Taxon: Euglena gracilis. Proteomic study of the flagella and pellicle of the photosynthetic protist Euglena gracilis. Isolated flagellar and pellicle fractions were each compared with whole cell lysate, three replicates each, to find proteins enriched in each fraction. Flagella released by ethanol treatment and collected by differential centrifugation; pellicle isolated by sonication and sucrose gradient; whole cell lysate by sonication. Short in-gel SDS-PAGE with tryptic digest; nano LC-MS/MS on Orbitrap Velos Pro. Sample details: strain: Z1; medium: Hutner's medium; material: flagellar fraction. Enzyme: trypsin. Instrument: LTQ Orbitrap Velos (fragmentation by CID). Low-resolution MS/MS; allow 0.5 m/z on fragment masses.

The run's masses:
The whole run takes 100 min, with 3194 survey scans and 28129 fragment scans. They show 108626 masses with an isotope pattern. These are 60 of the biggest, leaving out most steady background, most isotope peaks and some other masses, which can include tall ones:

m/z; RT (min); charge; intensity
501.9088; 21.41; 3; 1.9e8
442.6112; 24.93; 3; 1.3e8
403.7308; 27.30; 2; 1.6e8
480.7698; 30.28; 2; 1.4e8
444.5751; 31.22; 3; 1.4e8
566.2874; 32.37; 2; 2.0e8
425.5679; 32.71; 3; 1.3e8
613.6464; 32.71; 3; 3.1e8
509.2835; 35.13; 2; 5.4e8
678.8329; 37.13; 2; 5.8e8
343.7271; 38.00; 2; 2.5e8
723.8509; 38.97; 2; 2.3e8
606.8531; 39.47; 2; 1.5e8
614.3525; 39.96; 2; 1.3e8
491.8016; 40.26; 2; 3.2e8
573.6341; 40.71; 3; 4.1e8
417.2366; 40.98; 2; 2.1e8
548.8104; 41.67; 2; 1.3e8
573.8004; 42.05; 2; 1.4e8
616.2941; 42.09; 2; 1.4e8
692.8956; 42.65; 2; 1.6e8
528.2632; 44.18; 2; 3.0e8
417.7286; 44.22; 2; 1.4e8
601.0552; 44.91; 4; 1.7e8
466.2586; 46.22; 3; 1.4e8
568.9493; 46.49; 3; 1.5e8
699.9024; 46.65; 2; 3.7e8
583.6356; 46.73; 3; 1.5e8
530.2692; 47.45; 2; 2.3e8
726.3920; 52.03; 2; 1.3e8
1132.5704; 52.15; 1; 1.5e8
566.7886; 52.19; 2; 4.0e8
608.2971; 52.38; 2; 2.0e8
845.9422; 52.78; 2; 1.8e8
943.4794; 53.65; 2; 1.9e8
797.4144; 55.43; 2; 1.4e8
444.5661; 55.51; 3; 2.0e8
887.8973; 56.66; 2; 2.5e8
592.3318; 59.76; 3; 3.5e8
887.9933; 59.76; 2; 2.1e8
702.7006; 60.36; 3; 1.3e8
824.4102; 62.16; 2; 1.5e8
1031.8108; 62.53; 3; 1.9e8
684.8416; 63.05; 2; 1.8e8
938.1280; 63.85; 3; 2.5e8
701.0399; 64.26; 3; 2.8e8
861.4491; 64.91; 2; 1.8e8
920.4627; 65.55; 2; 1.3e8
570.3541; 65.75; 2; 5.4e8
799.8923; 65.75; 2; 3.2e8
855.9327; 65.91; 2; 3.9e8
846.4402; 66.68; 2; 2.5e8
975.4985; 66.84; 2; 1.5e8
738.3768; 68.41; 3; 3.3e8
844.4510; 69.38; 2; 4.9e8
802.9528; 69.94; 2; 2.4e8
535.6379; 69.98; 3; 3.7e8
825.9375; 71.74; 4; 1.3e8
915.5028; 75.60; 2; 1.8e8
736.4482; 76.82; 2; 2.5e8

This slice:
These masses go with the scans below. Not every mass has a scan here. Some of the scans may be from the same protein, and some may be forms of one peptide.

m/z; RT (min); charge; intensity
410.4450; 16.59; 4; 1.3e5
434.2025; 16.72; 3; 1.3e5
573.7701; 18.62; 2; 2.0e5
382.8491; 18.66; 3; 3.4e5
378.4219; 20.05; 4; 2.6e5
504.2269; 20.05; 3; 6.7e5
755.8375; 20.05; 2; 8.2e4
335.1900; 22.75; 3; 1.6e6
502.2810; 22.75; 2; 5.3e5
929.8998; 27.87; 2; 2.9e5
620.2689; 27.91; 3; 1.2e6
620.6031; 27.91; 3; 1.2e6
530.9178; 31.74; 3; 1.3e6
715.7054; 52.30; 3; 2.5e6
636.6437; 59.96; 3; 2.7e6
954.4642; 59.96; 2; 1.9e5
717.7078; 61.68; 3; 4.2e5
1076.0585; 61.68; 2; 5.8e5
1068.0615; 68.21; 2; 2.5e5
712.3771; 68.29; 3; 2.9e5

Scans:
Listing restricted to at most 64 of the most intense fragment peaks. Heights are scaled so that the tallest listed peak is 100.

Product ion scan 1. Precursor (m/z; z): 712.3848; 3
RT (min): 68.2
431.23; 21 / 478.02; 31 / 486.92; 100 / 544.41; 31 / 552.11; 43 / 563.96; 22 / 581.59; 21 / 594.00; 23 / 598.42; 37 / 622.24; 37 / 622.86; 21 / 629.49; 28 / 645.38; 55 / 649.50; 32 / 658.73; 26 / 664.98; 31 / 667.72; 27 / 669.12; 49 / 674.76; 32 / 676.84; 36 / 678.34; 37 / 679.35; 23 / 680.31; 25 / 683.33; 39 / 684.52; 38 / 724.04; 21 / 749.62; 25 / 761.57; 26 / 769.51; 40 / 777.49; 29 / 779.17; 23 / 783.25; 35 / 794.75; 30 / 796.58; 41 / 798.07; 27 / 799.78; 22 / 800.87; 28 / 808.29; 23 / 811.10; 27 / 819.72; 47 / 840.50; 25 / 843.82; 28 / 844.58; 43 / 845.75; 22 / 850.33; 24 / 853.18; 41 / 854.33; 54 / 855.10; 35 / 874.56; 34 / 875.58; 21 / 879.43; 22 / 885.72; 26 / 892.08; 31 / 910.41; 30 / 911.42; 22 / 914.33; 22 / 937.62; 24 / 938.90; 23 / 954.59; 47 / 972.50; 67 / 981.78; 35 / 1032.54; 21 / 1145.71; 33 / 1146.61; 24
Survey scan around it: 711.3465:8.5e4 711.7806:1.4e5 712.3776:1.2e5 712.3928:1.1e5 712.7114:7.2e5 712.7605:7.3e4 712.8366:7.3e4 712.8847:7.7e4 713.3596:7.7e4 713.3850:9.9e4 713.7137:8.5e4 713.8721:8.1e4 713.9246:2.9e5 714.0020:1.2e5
Assignment: AGIGLSVIYGTMPTETINAAR (90%)
Identified fragments:
431.23; 21 y4 / 478.02; 31 unknown / 486.92; 100 unknown / 544.41; 31 y5 / 552.11; 43 y10^2 / 563.96; 22 unknown / 581.59; 21 unknown / 594.00; 23 unknown / 598.42; 37 b7 / 622.24; 37 unknown / 622.86; 21 unknown / 629.49; 28 unknown / 645.38; 55 y6 / 649.50; 32 unknown / 658.73; 26 unknown / 664.98; 31 unknown / 667.72; 27 unknown / 669.12; 49 unknown / 674.76; 32 unknown / 676.84; 36 unknown / 678.34; 37 unknown / 679.35; 23 unknown / 680.31; 25 unknown / 683.33; 39 unknown / 684.52; 38 unknown / 724.04; 21 unknown / 749.62; 25 unknown / 761.57; 26 unknown / 769.51; 40 y14^2 / 777.49; 29 unknown / 779.17; 23 unknown / 783.25; 35 unknown / 794.75; 30 unknown / 796.58; 41 b16^2 / 798.07; 27 unknown / 799.78; 22 unknown / 800.87; 28 unknown / 808.29; 23 unknown / 811.10; 27 unknown / 819.72; 47 unknown / 840.50; 25 unknown / 843.82; 28 unknown / 844.58; 43 unknown / 845.75; 22 unknown / 850.33; 24 unknown / 853.18; 41 b17^2 / 854.33; 54 unknown / 855.10; 35 unknown / 874.56; 34 b9 / 875.58; 21 unknown / 879.43; 22 unknown / 885.72; 26 unknown / 892.08; 31 unknown / 910.41; 30 unknown / 911.42; 22 unknown / 914.33; 22 unknown / 937.62; 24 unknown / 938.90; 23 unknown / 954.59; 47 unknown / 972.50; 67 y9 / 981.78; 35 unknown / 1032.54; 21 b11 or y20^2 / 1145.71; 33 unknown / 1146.61; 24 unknown

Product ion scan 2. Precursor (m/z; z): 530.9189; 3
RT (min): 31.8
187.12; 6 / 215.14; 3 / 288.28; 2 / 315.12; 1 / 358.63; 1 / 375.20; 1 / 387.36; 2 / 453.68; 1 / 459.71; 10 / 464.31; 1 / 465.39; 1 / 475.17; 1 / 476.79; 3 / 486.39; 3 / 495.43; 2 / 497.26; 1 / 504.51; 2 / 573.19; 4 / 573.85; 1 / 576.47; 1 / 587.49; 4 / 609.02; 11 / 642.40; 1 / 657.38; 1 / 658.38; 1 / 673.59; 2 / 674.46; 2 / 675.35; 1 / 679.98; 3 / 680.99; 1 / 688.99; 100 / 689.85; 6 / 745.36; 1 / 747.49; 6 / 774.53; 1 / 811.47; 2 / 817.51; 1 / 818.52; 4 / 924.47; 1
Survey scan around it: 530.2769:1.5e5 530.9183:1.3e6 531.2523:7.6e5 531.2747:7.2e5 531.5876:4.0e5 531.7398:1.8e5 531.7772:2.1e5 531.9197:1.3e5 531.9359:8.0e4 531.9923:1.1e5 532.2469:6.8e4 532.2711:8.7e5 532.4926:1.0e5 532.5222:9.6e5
Assignment: no confident match

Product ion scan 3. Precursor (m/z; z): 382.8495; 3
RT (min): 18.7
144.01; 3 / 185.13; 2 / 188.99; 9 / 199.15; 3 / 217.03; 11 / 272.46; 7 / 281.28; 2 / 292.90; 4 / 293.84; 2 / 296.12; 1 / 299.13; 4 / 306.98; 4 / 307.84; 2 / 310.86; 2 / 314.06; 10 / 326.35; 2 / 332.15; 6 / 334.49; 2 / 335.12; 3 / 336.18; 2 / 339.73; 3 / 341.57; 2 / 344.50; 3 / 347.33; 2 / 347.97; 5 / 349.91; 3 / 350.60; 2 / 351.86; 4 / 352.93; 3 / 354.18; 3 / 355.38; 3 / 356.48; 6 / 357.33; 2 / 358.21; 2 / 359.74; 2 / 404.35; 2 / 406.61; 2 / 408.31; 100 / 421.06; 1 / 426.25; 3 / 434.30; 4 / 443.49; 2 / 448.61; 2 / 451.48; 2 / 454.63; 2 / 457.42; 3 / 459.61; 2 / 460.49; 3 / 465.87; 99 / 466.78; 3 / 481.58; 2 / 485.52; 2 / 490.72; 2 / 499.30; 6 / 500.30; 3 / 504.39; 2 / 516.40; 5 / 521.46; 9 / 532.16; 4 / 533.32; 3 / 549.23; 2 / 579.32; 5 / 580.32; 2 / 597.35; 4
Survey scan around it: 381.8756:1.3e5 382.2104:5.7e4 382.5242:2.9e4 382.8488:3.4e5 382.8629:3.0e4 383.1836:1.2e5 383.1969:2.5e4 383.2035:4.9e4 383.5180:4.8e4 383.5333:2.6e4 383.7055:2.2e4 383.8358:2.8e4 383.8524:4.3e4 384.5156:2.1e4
Assignment: DTDPNC[Carbamidomethyl]LRR (99%)
Identified fragments:
144.01; 3 unknown / 185.13; 2 unknown / 188.99; 9 a2 / 199.15; 3 unknown / 217.03; 11 b2 / 272.46; 7 unknown / 281.28; 2 unknown / 292.90; 4 unknown / 293.84; 2 unknown / 296.12; 1 unknown / 299.13; 4 unknown / 306.98; 4 unknown / 307.84; 2 unknown / 310.86; 2 unknown / 314.06; 10 b3-H2O or y2-NH3 / 326.35; 2 unknown / 332.15; 6 b3 / 334.49; 2 unknown / 335.12; 3 unknown / 336.18; 2 unknown / 339.73; 3 unknown / 341.57; 2 unknown / 344.50; 3 unknown / 347.33; 2 unknown / 347.97; 5 unknown / 349.91; 3 unknown / 350.60; 2 unknown / 351.86; 4 unknown / 352.93; 3 unknown / 354.18; 3 unknown / 355.38; 3 unknown / 356.48; 6 unknown / 357.33; 2 unknown / 358.21; 2 unknown / 359.74; 2 unknown / 404.35; 2 unknown / 406.61; 2 unknown / 408.31; 100 y6^2 / 421.06; 1 unknown / 426.25; 3 unknown / 434.30; 4 unknown / 443.49; 2 unknown / 448.61; 2 unknown / 451.48; 2 unknown / 454.63; 2 unknown / 457.42; 3 unknown / 459.61; 2 unknown / 460.49; 3 unknown / 465.87; 99 y7^2 / 466.78; 3 unknown / 481.58; 2 unknown / 485.52; 2 unknown / 490.72; 2 unknown / 499.30; 6 unknown / 500.30; 3 unknown / 504.39; 2 unknown / 516.40; 5 unknown / 521.46; 9 unknown / 532.16; 4 unknown / 533.32; 3 unknown / 549.23; 2 unknown / 579.32; 5 unknown / 580.32; 2 unknown / 597.35; 4 unknown

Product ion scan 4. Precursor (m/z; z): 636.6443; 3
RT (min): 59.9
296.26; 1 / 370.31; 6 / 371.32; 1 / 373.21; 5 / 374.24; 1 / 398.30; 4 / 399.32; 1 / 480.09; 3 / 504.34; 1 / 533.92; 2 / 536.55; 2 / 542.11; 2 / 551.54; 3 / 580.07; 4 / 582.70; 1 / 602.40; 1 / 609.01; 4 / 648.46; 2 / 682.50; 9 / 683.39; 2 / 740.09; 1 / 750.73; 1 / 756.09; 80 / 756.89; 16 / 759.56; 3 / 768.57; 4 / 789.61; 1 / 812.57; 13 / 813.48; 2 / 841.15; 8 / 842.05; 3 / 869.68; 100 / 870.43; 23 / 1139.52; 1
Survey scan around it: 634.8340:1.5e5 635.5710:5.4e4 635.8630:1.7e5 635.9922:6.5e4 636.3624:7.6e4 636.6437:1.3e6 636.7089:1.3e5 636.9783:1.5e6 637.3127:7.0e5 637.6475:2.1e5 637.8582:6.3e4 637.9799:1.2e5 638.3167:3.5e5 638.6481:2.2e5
Assignment: GLGGIFFDDLNDRDPEK (99%)
Identified fragments:
296.26; 1 unknown / 370.31; 6 a5 / 371.32; 1 unknown / 373.21; 5 y3 / 374.24; 1 y3 iso1 / 398.30; 4 b5 / 399.32; 1 b5 iso1 / 480.09; 3 unknown / 504.34; 1 unknown / 533.92; 2 unknown / 536.55; 2 unknown / 542.11; 2 unknown / 551.54; 3 y9^2 / 580.07; 4 y15^3 / 582.70; 1 unknown / 602.40; 1 unknown / 609.01; 4 y10^2 / 648.46; 2 unknown / 682.50; 9 y11^2 / 683.39; 2 unknown / 740.09; 1 unknown / 750.73; 1 unknown / 756.09; 80 y12^2 / 756.89; 16 unknown / 759.56; 3 unknown / 768.57; 4 b14^2 / 789.61; 1 unknown / 812.57; 13 y13^2 / 813.48; 2 unknown / 841.15; 8 y14^2 / 842.05; 3 unknown / 869.68; 100 y15^2 / 870.43; 23 unknown / 1139.52; 1 unknown

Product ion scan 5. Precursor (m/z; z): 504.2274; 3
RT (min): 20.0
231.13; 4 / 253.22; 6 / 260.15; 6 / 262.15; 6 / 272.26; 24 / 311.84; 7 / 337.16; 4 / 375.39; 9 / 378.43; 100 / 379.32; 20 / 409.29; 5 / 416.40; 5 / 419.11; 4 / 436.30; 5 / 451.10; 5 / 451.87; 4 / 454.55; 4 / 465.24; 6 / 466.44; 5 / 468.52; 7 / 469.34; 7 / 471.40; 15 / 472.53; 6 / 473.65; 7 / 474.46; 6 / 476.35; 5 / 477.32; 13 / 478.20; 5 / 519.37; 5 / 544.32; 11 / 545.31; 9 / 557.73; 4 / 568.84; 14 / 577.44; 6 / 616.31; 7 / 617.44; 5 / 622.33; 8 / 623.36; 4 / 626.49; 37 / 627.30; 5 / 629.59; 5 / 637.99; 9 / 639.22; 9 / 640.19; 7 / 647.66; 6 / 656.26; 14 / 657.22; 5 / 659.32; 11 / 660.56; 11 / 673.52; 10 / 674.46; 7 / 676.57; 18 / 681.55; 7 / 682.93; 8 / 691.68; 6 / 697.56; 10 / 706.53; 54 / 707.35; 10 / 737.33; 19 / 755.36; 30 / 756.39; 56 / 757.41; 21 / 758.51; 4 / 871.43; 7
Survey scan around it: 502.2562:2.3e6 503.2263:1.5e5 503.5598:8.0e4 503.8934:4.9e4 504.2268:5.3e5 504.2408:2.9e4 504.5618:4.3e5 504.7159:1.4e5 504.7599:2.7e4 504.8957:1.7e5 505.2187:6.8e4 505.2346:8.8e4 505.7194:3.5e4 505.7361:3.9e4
Assignment: VC[Carbamidomethyl]DKHDPDFYSK (99%)
Identified fragments:
231.13; 4 unknown / 253.22; 6 unknown / 260.15; 6 b2 / 262.15; 6 unknown / 272.26; 24 unknown / 311.84; 7 unknown / 337.16; 4 unknown / 375.39; 9 unknown / 378.43; 100 b6^2 / 379.32; 20 unknown / 409.29; 5 unknown / 416.40; 5 unknown / 419.11; 4 unknown / 436.30; 5 y7^2 / 451.10; 5 unknown / 451.87; 4 unknown / 454.55; 4 unknown / 465.24; 6 unknown / 466.44; 5 unknown / 468.52; 7 unknown / 469.34; 7 unknown / 471.40; 15 y11^3 / 472.53; 6 unknown / 473.65; 7 unknown / 474.46; 6 unknown / 476.35; 5 unknown / 477.32; 13 unknown / 478.20; 5 unknown / 519.37; 5 unknown / 544.32; 11 y4 / 545.31; 9 unknown / 557.73; 4 b9^2 / 568.84; 14 y9^2 / 577.44; 6 unknown / 616.31; 7 unknown / 617.44; 5 unknown / 622.33; 8 b5-H2O / 623.36; 4 unknown / 626.49; 37 y10^2 / 627.30; 5 unknown / 629.59; 5 unknown / 637.99; 9 unknown / 639.22; 9 b10^2 / 640.19; 7 unknown / 647.66; 6 unknown / 656.26; 14 unknown / 657.22; 5 unknown / 659.32; 11 y5 / 660.56; 11 unknown / 673.52; 10 unknown / 674.46; 7 unknown / 676.57; 18 unknown / 681.55; 7 unknown / 682.93; 8 b11^2 / 691.68; 6 unknown / 697.56; 10 y11-H2O^2 / 706.53; 54 y11^2 / 707.35; 10 unknown / 737.33; 19 b6-H2O / 755.36; 30 b6 / 756.39; 56 y6 / 757.41; 21 y6 iso1 / 758.51; 4 unknown / 871.43; 7 y7

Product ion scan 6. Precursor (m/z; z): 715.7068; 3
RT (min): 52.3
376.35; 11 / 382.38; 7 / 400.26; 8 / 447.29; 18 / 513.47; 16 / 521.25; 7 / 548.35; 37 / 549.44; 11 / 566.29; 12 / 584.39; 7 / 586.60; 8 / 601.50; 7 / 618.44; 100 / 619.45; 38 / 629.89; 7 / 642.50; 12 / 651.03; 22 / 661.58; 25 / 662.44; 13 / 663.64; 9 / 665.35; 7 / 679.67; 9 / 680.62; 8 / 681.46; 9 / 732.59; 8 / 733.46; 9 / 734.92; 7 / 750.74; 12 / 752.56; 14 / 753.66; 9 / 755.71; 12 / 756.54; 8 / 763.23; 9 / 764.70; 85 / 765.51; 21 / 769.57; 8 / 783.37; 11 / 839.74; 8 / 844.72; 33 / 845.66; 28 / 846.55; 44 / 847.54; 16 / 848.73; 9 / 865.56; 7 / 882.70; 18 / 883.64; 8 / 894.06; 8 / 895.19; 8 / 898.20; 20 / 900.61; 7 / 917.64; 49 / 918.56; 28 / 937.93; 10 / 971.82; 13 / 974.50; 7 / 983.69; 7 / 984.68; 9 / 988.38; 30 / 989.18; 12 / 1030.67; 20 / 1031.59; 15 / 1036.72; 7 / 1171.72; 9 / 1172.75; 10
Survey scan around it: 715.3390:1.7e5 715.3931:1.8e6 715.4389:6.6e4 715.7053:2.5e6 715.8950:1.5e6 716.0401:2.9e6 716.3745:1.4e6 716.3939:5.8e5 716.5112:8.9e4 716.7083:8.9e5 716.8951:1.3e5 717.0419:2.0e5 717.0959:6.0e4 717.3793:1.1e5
Assignment: AVTSVYGHQDLEQVPAVFGK (99%)
Identified fragments:
376.35; 11 unknown / 382.38; 7 unknown / 400.26; 8 unknown / 447.29; 18 unknown / 513.47; 16 unknown / 521.25; 7 y5 / 548.35; 37 unknown / 549.44; 11 unknown / 566.29; 12 unknown / 584.39; 7 unknown / 586.60; 8 b11^2 / 601.50; 7 unknown / 618.44; 100 y6 / 619.45; 38 y6 iso1 / 629.89; 7 unknown / 642.50; 12 unknown / 651.03; 22 b12^2 / 661.58; 25 unknown / 662.44; 13 unknown / 663.64; 9 unknown / 665.35; 7 unknown / 679.67; 9 unknown / 680.62; 8 unknown / 681.46; 9 unknown / 732.59; 8 unknown / 733.46; 9 unknown / 734.92; 7 unknown / 750.74; 12 unknown / 752.56; 14 unknown / 753.66; 9 unknown / 755.71; 12 unknown / 756.54; 8 unknown / 763.23; 9 y14^2 / 764.70; 85 b14^2 / 765.51; 21 unknown / 769.57; 8 unknown / 783.37; 11 unknown / 839.74; 8 unknown / 844.72; 33 y15^2 / 845.66; 28 unknown / 846.55; 44 unknown / 847.54; 16 unknown / 848.73; 9 unknown / 865.56; 7 unknown / 882.70; 18 unknown / 883.64; 8 unknown / 894.06; 8 y16^2 / 895.19; 8 unknown / 898.20; 20 b17^2 / 900.61; 7 unknown / 917.64; 49 unknown / 918.56; 28 unknown / 937.93; 10 y17^2 / 971.82; 13 b18^2 / 974.50; 7 y9 / 983.69; 7 unknown / 984.68; 9 unknown / 988.38; 30 y18^2 / 989.18; 12 unknown / 1030.67; 20 unknown / 1031.59; 15 unknown / 1036.72; 7 unknown / 1171.72; 9 b11 / 1172.75; 10 unknown

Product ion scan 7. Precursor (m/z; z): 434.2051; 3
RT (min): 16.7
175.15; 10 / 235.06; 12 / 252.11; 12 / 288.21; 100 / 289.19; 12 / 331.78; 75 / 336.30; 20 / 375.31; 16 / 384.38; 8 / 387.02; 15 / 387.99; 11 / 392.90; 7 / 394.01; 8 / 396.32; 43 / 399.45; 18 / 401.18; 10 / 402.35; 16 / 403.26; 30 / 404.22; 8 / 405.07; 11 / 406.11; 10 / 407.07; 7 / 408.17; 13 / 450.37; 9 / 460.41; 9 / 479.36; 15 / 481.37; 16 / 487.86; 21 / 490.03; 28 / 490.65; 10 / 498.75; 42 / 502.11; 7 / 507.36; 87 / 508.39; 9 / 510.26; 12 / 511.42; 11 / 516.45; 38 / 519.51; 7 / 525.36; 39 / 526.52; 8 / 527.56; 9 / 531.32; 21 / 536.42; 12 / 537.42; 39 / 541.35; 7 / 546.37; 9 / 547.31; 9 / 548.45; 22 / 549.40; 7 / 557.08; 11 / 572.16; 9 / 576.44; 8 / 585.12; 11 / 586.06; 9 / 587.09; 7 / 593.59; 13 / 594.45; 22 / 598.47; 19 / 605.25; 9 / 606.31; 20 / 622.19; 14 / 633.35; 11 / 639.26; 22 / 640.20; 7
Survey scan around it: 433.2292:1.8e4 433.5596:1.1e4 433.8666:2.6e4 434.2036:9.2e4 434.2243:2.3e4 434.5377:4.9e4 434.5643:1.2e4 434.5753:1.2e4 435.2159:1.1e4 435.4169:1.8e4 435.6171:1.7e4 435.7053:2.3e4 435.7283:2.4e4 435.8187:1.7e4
Assignment: NHEEEMKDLR (99%)
Identified fragments:
175.15; 10 y1 / 235.06; 12 unknown / 252.11; 12 b2 / 288.21; 100 y2 / 289.19; 12 unknown / 331.78; 75 y5^2 / 336.30; 20 unknown / 375.31; 16 unknown / 384.38; 8 unknown / 387.02; 15 unknown / 387.99; 11 unknown / 392.90; 7 unknown / 394.01; 8 unknown / 396.32; 43 y6^2 / 399.45; 18 unknown / 401.18; 10 unknown / 402.35; 16 unknown / 403.26; 30 y3 / 404.22; 8 y3 iso1 / 405.07; 11 unknown / 406.11; 10 unknown / 407.07; 7 unknown / 408.17; 13 unknown / 450.37; 9 unknown / 460.41; 9 unknown / 479.36; 15 unknown / 481.37; 16 unknown / 487.86; 21 unknown / 490.03; 28 unknown / 490.65; 10 unknown / 498.75; 42 unknown / 502.11; 7 unknown / 507.36; 87 b8^2 / 508.39; 9 unknown / 510.26; 12 b4 / 511.42; 11 unknown / 516.45; 38 unknown / 519.51; 7 unknown / 525.36; 39 y8^2 / 526.52; 8 unknown / 527.56; 9 unknown / 531.32; 21 y4 / 536.42; 12 unknown / 537.42; 39 unknown / 541.35; 7 unknown / 546.37; 9 unknown / 547.31; 9 unknown / 548.45; 22 unknown / 549.40; 7 unknown / 557.08; 11 unknown / 572.16; 9 unknown / 576.44; 8 unknown / 585.12; 11 unknown / 586.06; 9 unknown / 587.09; 7 unknown / 593.59; 13 unknown / 594.45; 22 unknown / 598.47; 19 unknown / 605.25; 9 unknown / 606.31; 20 unknown / 622.19; 14 unknown / 633.35; 11 unknown / 639.26; 22 b5 / 640.20; 7 b5 iso1

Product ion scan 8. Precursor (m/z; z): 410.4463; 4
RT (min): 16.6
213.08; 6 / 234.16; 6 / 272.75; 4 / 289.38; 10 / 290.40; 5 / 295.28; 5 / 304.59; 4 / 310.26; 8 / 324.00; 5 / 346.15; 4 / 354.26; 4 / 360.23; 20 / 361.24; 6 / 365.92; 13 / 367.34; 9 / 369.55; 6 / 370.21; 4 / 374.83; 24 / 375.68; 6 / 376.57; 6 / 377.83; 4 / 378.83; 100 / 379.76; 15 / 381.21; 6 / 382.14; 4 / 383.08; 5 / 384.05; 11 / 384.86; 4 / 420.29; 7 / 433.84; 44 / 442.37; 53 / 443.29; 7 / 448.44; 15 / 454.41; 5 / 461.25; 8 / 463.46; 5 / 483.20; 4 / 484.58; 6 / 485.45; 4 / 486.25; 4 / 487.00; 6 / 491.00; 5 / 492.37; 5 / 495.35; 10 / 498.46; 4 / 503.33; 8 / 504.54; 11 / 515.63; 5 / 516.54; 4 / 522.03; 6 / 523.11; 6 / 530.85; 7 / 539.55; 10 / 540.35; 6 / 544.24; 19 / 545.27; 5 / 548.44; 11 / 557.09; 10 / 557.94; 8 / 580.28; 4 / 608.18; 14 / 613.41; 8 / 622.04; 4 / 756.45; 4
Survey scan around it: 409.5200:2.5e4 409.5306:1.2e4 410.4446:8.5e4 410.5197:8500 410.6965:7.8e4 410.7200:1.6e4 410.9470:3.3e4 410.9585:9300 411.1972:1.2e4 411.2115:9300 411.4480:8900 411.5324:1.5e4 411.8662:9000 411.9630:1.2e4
Compared with scan 5, this peptide measures about 128.10 Da heavier. Recurring here: that scan's y4 and y6. Shifted by that mass, divided by the ion's charge: scan 5's b6^2 to 442.37 (b7^2 here).
Assignment: KVC[Carbamidomethyl]DKHDPDFYSK (99%)
Identified fragments:
213.08; 6 unknown / 234.16; 6 y2 / 272.75; 4 unknown / 289.38; 10 unknown / 290.40; 5 unknown / 295.28; 5 unknown / 304.59; 4 unknown / 310.26; 8 unknown / 324.00; 5 unknown / 346.15; 4 unknown / 354.26; 4 unknown / 360.23; 20 a3 / 361.24; 6 unknown / 365.92; 13 b9^3 / 367.34; 9 unknown / 369.55; 6 unknown / 370.21; 4 unknown / 374.83; 24 unknown / 375.68; 6 unknown / 376.57; 6 unknown / 377.83; 4 unknown / 378.83; 100 y6^2 / 379.76; 15 unknown / 381.21; 6 unknown / 382.14; 4 unknown / 383.08; 5 unknown / 384.05; 11 unknown / 384.86; 4 unknown / 420.29; 7 unknown / 433.84; 44 unknown / 442.37; 53 b7^2 / 443.29; 7 unknown / 448.44; 15 unknown / 454.41; 5 unknown / 461.25; 8 unknown / 463.46; 5 unknown / 483.20; 4 unknown / 484.58; 6 unknown / 485.45; 4 unknown / 486.25; 4 unknown / 487.00; 6 unknown / 491.00; 5 unknown / 492.37; 5 unknown / 495.35; 10 unknown / 498.46; 4 unknown / 503.33; 8 b4 / 504.54; 11 y12^3 or y8^2 / 515.63; 5 unknown / 516.54; 4 unknown / 522.03; 6 unknown / 523.11; 6 unknown / 530.85; 7 unknown / 539.55; 10 unknown / 540.35; 6 unknown / 544.24; 19 y4 / 545.27; 5 y4 iso1 / 548.44; 11 b9^2 / 557.09; 10 unknown / 557.94; 8 unknown / 580.28; 4 unknown / 608.18; 14 unknown / 613.41; 8 unknown / 622.04; 4 unknown / 756.45; 4 y6

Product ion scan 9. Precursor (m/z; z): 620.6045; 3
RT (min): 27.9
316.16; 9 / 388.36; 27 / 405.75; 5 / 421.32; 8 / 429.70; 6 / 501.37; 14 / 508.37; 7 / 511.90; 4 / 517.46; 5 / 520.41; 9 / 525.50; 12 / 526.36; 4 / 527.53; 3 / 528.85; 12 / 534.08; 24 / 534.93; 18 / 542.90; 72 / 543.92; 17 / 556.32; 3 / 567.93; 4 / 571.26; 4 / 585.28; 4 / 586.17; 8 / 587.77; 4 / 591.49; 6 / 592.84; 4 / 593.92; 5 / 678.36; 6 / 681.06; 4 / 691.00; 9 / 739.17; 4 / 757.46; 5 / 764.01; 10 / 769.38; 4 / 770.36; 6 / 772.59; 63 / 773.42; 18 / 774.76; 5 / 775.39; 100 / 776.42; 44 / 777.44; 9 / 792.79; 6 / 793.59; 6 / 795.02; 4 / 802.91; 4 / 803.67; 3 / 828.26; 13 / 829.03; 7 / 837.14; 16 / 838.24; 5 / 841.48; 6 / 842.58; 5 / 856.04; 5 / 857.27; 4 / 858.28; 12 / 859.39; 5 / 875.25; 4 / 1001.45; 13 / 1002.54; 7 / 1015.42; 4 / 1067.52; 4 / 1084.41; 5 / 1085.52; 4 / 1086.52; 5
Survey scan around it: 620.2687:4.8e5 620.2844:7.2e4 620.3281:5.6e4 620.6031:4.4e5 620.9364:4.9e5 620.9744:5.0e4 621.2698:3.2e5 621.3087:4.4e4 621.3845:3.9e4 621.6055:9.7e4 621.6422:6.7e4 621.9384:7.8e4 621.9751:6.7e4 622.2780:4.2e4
Assignment: WEYNHQPEPGSEEEK selected as M+1 (95%)
Identified fragments:
316.16; 9 b2 / 388.36; 27 y7^2 / 405.75; 5 unknown / 421.32; 8 unknown / 429.70; 6 b6^2 / 501.37; 14 y9^2 / 508.37; 7 unknown / 511.90; 4 unknown / 517.46; 5 unknown / 520.41; 9 unknown / 525.50; 12 unknown / 526.36; 4 unknown / 527.53; 3 unknown / 528.85; 12 unknown / 534.08; 24 unknown / 534.93; 18 unknown / 542.90; 72 b8^2 / 543.92; 17 unknown / 556.32; 3 unknown / 567.93; 4 unknown / 571.26; 4 unknown / 585.28; 4 unknown / 586.17; 8 unknown / 587.77; 4 unknown / 591.49; 6 unknown / 592.84; 4 unknown / 593.92; 5 unknown / 678.36; 6 y6 / 681.06; 4 unknown / 691.00; 9 y12^2 / 739.17; 4 unknown / 757.46; 5 unknown / 764.01; 10 unknown / 769.38; 4 unknown / 770.36; 6 unknown / 772.59; 63 y13^2 / 773.42; 18 unknown / 774.76; 5 unknown / 775.39; 100 y7 / 776.42; 44 y7 iso1 / 777.44; 9 unknown / 792.79; 6 unknown / 793.59; 6 unknown / 795.02; 4 unknown / 802.91; 4 unknown / 803.67; 3 unknown / 828.26; 13 unknown / 829.03; 7 unknown / 837.14; 16 y14^2 / 838.24; 5 unknown / 841.48; 6 unknown / 842.58; 5 unknown / 856.04; 5 unknown / 857.27; 4 unknown / 858.28; 12 b6 / 859.39; 5 b6 iso1 / 875.25; 4 unknown / 1001.45; 13 y9 / 1002.54; 7 y9 iso1 / 1015.42; 4 unknown / 1067.52; 4 unknown / 1084.41; 5 b8 / 1085.52; 4 unknown / 1086.52; 5 unknown

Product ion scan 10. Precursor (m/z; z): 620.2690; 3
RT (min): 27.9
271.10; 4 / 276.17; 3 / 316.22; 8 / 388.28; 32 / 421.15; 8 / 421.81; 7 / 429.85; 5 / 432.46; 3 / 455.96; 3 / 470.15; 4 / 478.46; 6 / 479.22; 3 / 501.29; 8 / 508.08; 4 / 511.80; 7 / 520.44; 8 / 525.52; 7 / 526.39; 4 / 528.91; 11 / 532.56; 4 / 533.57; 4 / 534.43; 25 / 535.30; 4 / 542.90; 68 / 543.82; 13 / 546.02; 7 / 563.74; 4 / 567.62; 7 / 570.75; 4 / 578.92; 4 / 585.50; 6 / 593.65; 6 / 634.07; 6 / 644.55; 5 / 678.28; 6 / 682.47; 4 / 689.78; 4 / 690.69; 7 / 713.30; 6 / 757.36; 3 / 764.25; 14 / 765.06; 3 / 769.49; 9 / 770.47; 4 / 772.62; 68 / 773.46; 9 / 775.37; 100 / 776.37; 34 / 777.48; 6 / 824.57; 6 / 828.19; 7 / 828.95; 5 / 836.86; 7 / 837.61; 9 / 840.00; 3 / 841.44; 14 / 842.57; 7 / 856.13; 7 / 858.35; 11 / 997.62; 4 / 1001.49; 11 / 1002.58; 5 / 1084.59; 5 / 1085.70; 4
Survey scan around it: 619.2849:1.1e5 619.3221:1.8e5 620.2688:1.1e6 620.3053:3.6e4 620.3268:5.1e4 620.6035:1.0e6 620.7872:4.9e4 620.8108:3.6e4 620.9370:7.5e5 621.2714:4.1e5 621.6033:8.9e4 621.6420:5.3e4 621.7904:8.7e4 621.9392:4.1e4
Assignment: WEYNHQPEPGSEEEK (98%)
Identified fragments:
271.10; 4 unknown / 276.17; 3 y2 / 316.22; 8 b2 / 388.28; 32 y7^2 / 421.15; 8 unknown / 421.81; 7 unknown / 429.85; 5 unknown / 432.46; 3 unknown / 455.96; 3 unknown / 470.15; 4 unknown / 478.46; 6 unknown / 479.22; 3 unknown / 501.29; 8 y9^2 / 508.08; 4 unknown / 511.80; 7 unknown / 520.44; 8 unknown / 525.52; 7 unknown / 526.39; 4 unknown / 528.91; 11 unknown / 532.56; 4 unknown / 533.57; 4 unknown / 534.43; 25 unknown / 535.30; 4 unknown / 542.90; 68 b8^2 / 543.82; 13 unknown / 546.02; 7 unknown / 563.74; 4 unknown / 567.62; 7 unknown / 570.75; 4 unknown / 578.92; 4 unknown / 585.50; 6 unknown / 593.65; 6 unknown / 634.07; 6 unknown / 644.55; 5 unknown / 678.28; 6 y6 / 682.47; 4 unknown / 689.78; 4 unknown / 690.69; 7 unknown / 713.30; 6 b5-NH3 / 757.36; 3 y7-H2O / 764.25; 14 unknown / 765.06; 3 unknown / 769.49; 9 unknown / 770.47; 4 unknown / 772.62; 68 y13^2 / 773.46; 9 unknown / 775.37; 100 y7 / 776.37; 34 y7 iso1 / 777.48; 6 unknown / 824.57; 6 unknown / 828.19; 7 unknown / 828.95; 5 unknown / 836.86; 7 y14^2 / 837.61; 9 unknown / 840.00; 3 unknown / 841.44; 14 b6-NH3 / 842.57; 7 b6-NH3 iso1 / 856.13; 7 unknown / 858.35; 11 b6 / 997.62; 4 unknown / 1001.49; 11 y9 / 1002.58; 5 y9 iso1 / 1084.59; 5 b8 / 1085.70; 4 b8 iso1

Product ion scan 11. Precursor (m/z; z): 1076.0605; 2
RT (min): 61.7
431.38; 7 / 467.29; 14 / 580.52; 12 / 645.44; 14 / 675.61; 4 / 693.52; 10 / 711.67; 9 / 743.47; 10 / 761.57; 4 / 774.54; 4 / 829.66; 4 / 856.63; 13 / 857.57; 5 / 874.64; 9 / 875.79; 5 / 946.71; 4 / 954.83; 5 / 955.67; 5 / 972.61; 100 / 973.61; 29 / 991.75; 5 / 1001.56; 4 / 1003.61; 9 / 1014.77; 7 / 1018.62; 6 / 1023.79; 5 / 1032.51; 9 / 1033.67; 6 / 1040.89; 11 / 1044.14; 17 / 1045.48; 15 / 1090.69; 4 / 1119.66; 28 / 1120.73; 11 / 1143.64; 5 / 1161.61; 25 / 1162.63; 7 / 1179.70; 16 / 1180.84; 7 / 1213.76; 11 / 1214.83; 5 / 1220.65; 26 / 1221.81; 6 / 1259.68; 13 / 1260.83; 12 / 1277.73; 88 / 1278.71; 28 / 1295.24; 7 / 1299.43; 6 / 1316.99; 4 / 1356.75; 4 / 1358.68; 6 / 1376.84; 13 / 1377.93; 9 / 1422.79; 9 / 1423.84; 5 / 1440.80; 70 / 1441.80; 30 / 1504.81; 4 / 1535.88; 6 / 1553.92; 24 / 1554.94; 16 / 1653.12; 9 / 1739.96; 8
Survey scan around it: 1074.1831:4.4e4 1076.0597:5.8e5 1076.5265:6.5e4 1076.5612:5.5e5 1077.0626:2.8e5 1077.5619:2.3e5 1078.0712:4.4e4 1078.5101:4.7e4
Against scan 1, the neutral mass is about 15.97 Da heavier. The peaks in common include that scan's b9, y4, y6 and y9.
Assignment: AGIGLSVIYGTM[Oxidation]PTETINAAR (99%)
Identified fragments:
431.38; 7 y4 / 467.29; 14 unknown / 580.52; 12 b7-H2O / 645.44; 14 y6 / 675.61; 4 unknown / 693.52; 10 b8-H2O / 711.67; 9 b8 / 743.47; 10 unknown / 761.57; 4 unknown / 774.54; 4 y7 / 829.66; 4 unknown / 856.63; 13 b9-H2O / 857.57; 5 unknown / 874.64; 9 b9 / 875.79; 5 b9 iso1 / 946.71; 4 y18-H2O^2 / 954.83; 5 unknown / 955.67; 5 unknown / 972.61; 100 y9 / 973.61; 29 y9 iso1 / 991.75; 5 unknown / 1001.56; 4 unknown / 1003.61; 9 unknown / 1014.77; 7 b11-H2O / 1018.62; 6 unknown / 1023.79; 5 unknown / 1032.51; 9 unknown / 1033.67; 6 unknown / 1040.89; 11 y20^2 / 1044.14; 17 unknown / 1045.48; 15 unknown / 1090.69; 4 unknown / 1119.66; 28 y10 / 1120.73; 11 y10 iso1 / 1143.64; 5 unknown / 1161.61; 25 b12-H2O / 1162.63; 7 b12-H2O iso1 / 1179.70; 16 b12 / 1180.84; 7 b12 iso1 / 1213.76; 11 unknown / 1214.83; 5 unknown / 1220.65; 26 y11 / 1221.81; 6 y11 iso1 / 1259.68; 13 y12-H2O / 1260.83; 12 y12-H2O iso1 / 1277.73; 88 y12 / 1278.71; 28 y12 iso1 / 1295.24; 7 unknown / 1299.43; 6 unknown / 1316.99; 4 unknown / 1356.75; 4 unknown / 1358.68; 6 unknown / 1376.84; 13 unknown / 1377.93; 9 unknown / 1422.79; 9 y13-H2O / 1423.84; 5 unknown / 1440.80; 70 y13 / 1441.80; 30 y13 iso1 / 1504.81; 4 unknown / 1535.88; 6 y14-H2O / 1553.92; 24 y14 / 1554.94; 16 y14 iso1 / 1653.12; 9 y15 / 1739.96; 8 y16

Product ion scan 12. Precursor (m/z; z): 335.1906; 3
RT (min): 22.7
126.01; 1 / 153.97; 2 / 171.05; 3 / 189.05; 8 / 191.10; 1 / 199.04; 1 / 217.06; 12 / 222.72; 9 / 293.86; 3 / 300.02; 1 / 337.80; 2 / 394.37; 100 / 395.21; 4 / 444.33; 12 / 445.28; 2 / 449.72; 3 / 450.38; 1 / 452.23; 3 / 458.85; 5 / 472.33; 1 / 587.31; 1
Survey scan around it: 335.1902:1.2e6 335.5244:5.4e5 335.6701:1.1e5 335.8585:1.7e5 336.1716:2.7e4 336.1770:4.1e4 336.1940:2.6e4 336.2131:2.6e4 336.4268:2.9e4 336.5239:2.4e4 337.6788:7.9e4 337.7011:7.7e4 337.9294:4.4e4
Assignment: SEITELRR (85%)
Identified fragments:
126.01; 1 unknown / 153.97; 2 unknown / 171.05; 3 unknown / 189.05; 8 a2 / 191.10; 1 unknown / 199.04; 1 unknown / 217.06; 12 b2 / 222.72; 9 y3^2 / 293.86; 3 unknown / 300.02; 1 unknown / 337.80; 2 unknown / 394.37; 100 y6^2 / 395.21; 4 unknown / 444.33; 12 y3 / 445.28; 2 y3 iso1 / 449.72; 3 y7-H2O^2 / 450.38; 1 unknown / 452.23; 3 unknown / 458.85; 5 y7^2 / 472.33; 1 unknown / 587.31; 1 unknown

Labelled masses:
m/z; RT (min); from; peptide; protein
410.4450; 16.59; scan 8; KVC[Carbamidomethyl]DKHDPDFYSK; coproporphyrinogen oxidase (F5BT22)
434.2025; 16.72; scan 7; NHEEEMKDLR; KRT10 of Homo sapiens (or a close relative), a contaminant
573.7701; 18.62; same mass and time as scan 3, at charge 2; DTDPNC[Carbamidomethyl]LRR; coproporphyrinogen oxidase (F5BT22)
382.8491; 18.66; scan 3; DTDPNC[Carbamidomethyl]LRR; coproporphyrinogen oxidase (F5BT22)
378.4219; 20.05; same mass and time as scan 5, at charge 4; VC[Carbamidomethyl]DKHDPDFYSK; coproporphyrinogen oxidase (F5BT22)
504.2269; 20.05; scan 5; VC[Carbamidomethyl]DKHDPDFYSK; coproporphyrinogen oxidase (F5BT22)
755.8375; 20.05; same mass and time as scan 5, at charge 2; VC[Carbamidomethyl]DKHDPDFYSK; coproporphyrinogen oxidase (F5BT22)
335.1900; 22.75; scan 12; SEITELRR; KRT10 of Homo sapiens (or a close relative), a contaminant
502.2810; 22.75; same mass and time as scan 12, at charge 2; SEITELRR; KRT10 of Homo sapiens (or a close relative), a contaminant
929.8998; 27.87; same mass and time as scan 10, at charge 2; WEYNHQPEPGSEEEK; coproporphyrinogen oxidase (F5BT22)
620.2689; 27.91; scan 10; WEYNHQPEPGSEEEK; coproporphyrinogen oxidase (F5BT22)
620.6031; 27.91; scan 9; WEYNHQPEPGSEEEK selected as M+1; coproporphyrinogen oxidase (F5BT22)
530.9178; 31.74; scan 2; unlabelled; -
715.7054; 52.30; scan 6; AVTSVYGHQDLEQVPAVFGK; coproporphyrinogen oxidase (F5BT22)
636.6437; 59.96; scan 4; GLGGIFFDDLNDRDPEK; coproporphyrinogen oxidase (F5BT22)
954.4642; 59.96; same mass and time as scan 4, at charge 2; GLGGIFFDDLNDRDPEK; coproporphyrinogen oxidase (F5BT22)
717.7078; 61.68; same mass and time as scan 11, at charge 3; AGIGLSVIYGTM[Oxidation]PTETINAAR; coproporphyrinogen oxidase (F5BT22)
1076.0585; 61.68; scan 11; AGIGLSVIYGTM[Oxidation]PTETINAAR; coproporphyrinogen oxidase (F5BT22)
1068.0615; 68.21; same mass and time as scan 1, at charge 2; AGIGLSVIYGTMPTETINAAR; coproporphyrinogen oxidase (F5BT22)
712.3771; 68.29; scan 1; AGIGLSVIYGTMPTETINAAR; coproporphyrinogen oxidase (F5BT22)

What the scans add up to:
- Scans 1, 3, 4, 5, 6, 8, 9, 10 and 11: 7 peptides of coproporphyrinogen oxidase (F5BT22, Euglena gracilis). These scans cover residues 165-193, 246-266, 345-357, 376-392 and 470-484 of its 489 residues.
- Scans 7 and 12: 2 peptides of Keratin, type I cytoskeletal 10 (KRT10, P13645, Homo sapiens), a common contaminant. These scans cover residues 286-295 and 363-370 of its 584 residues.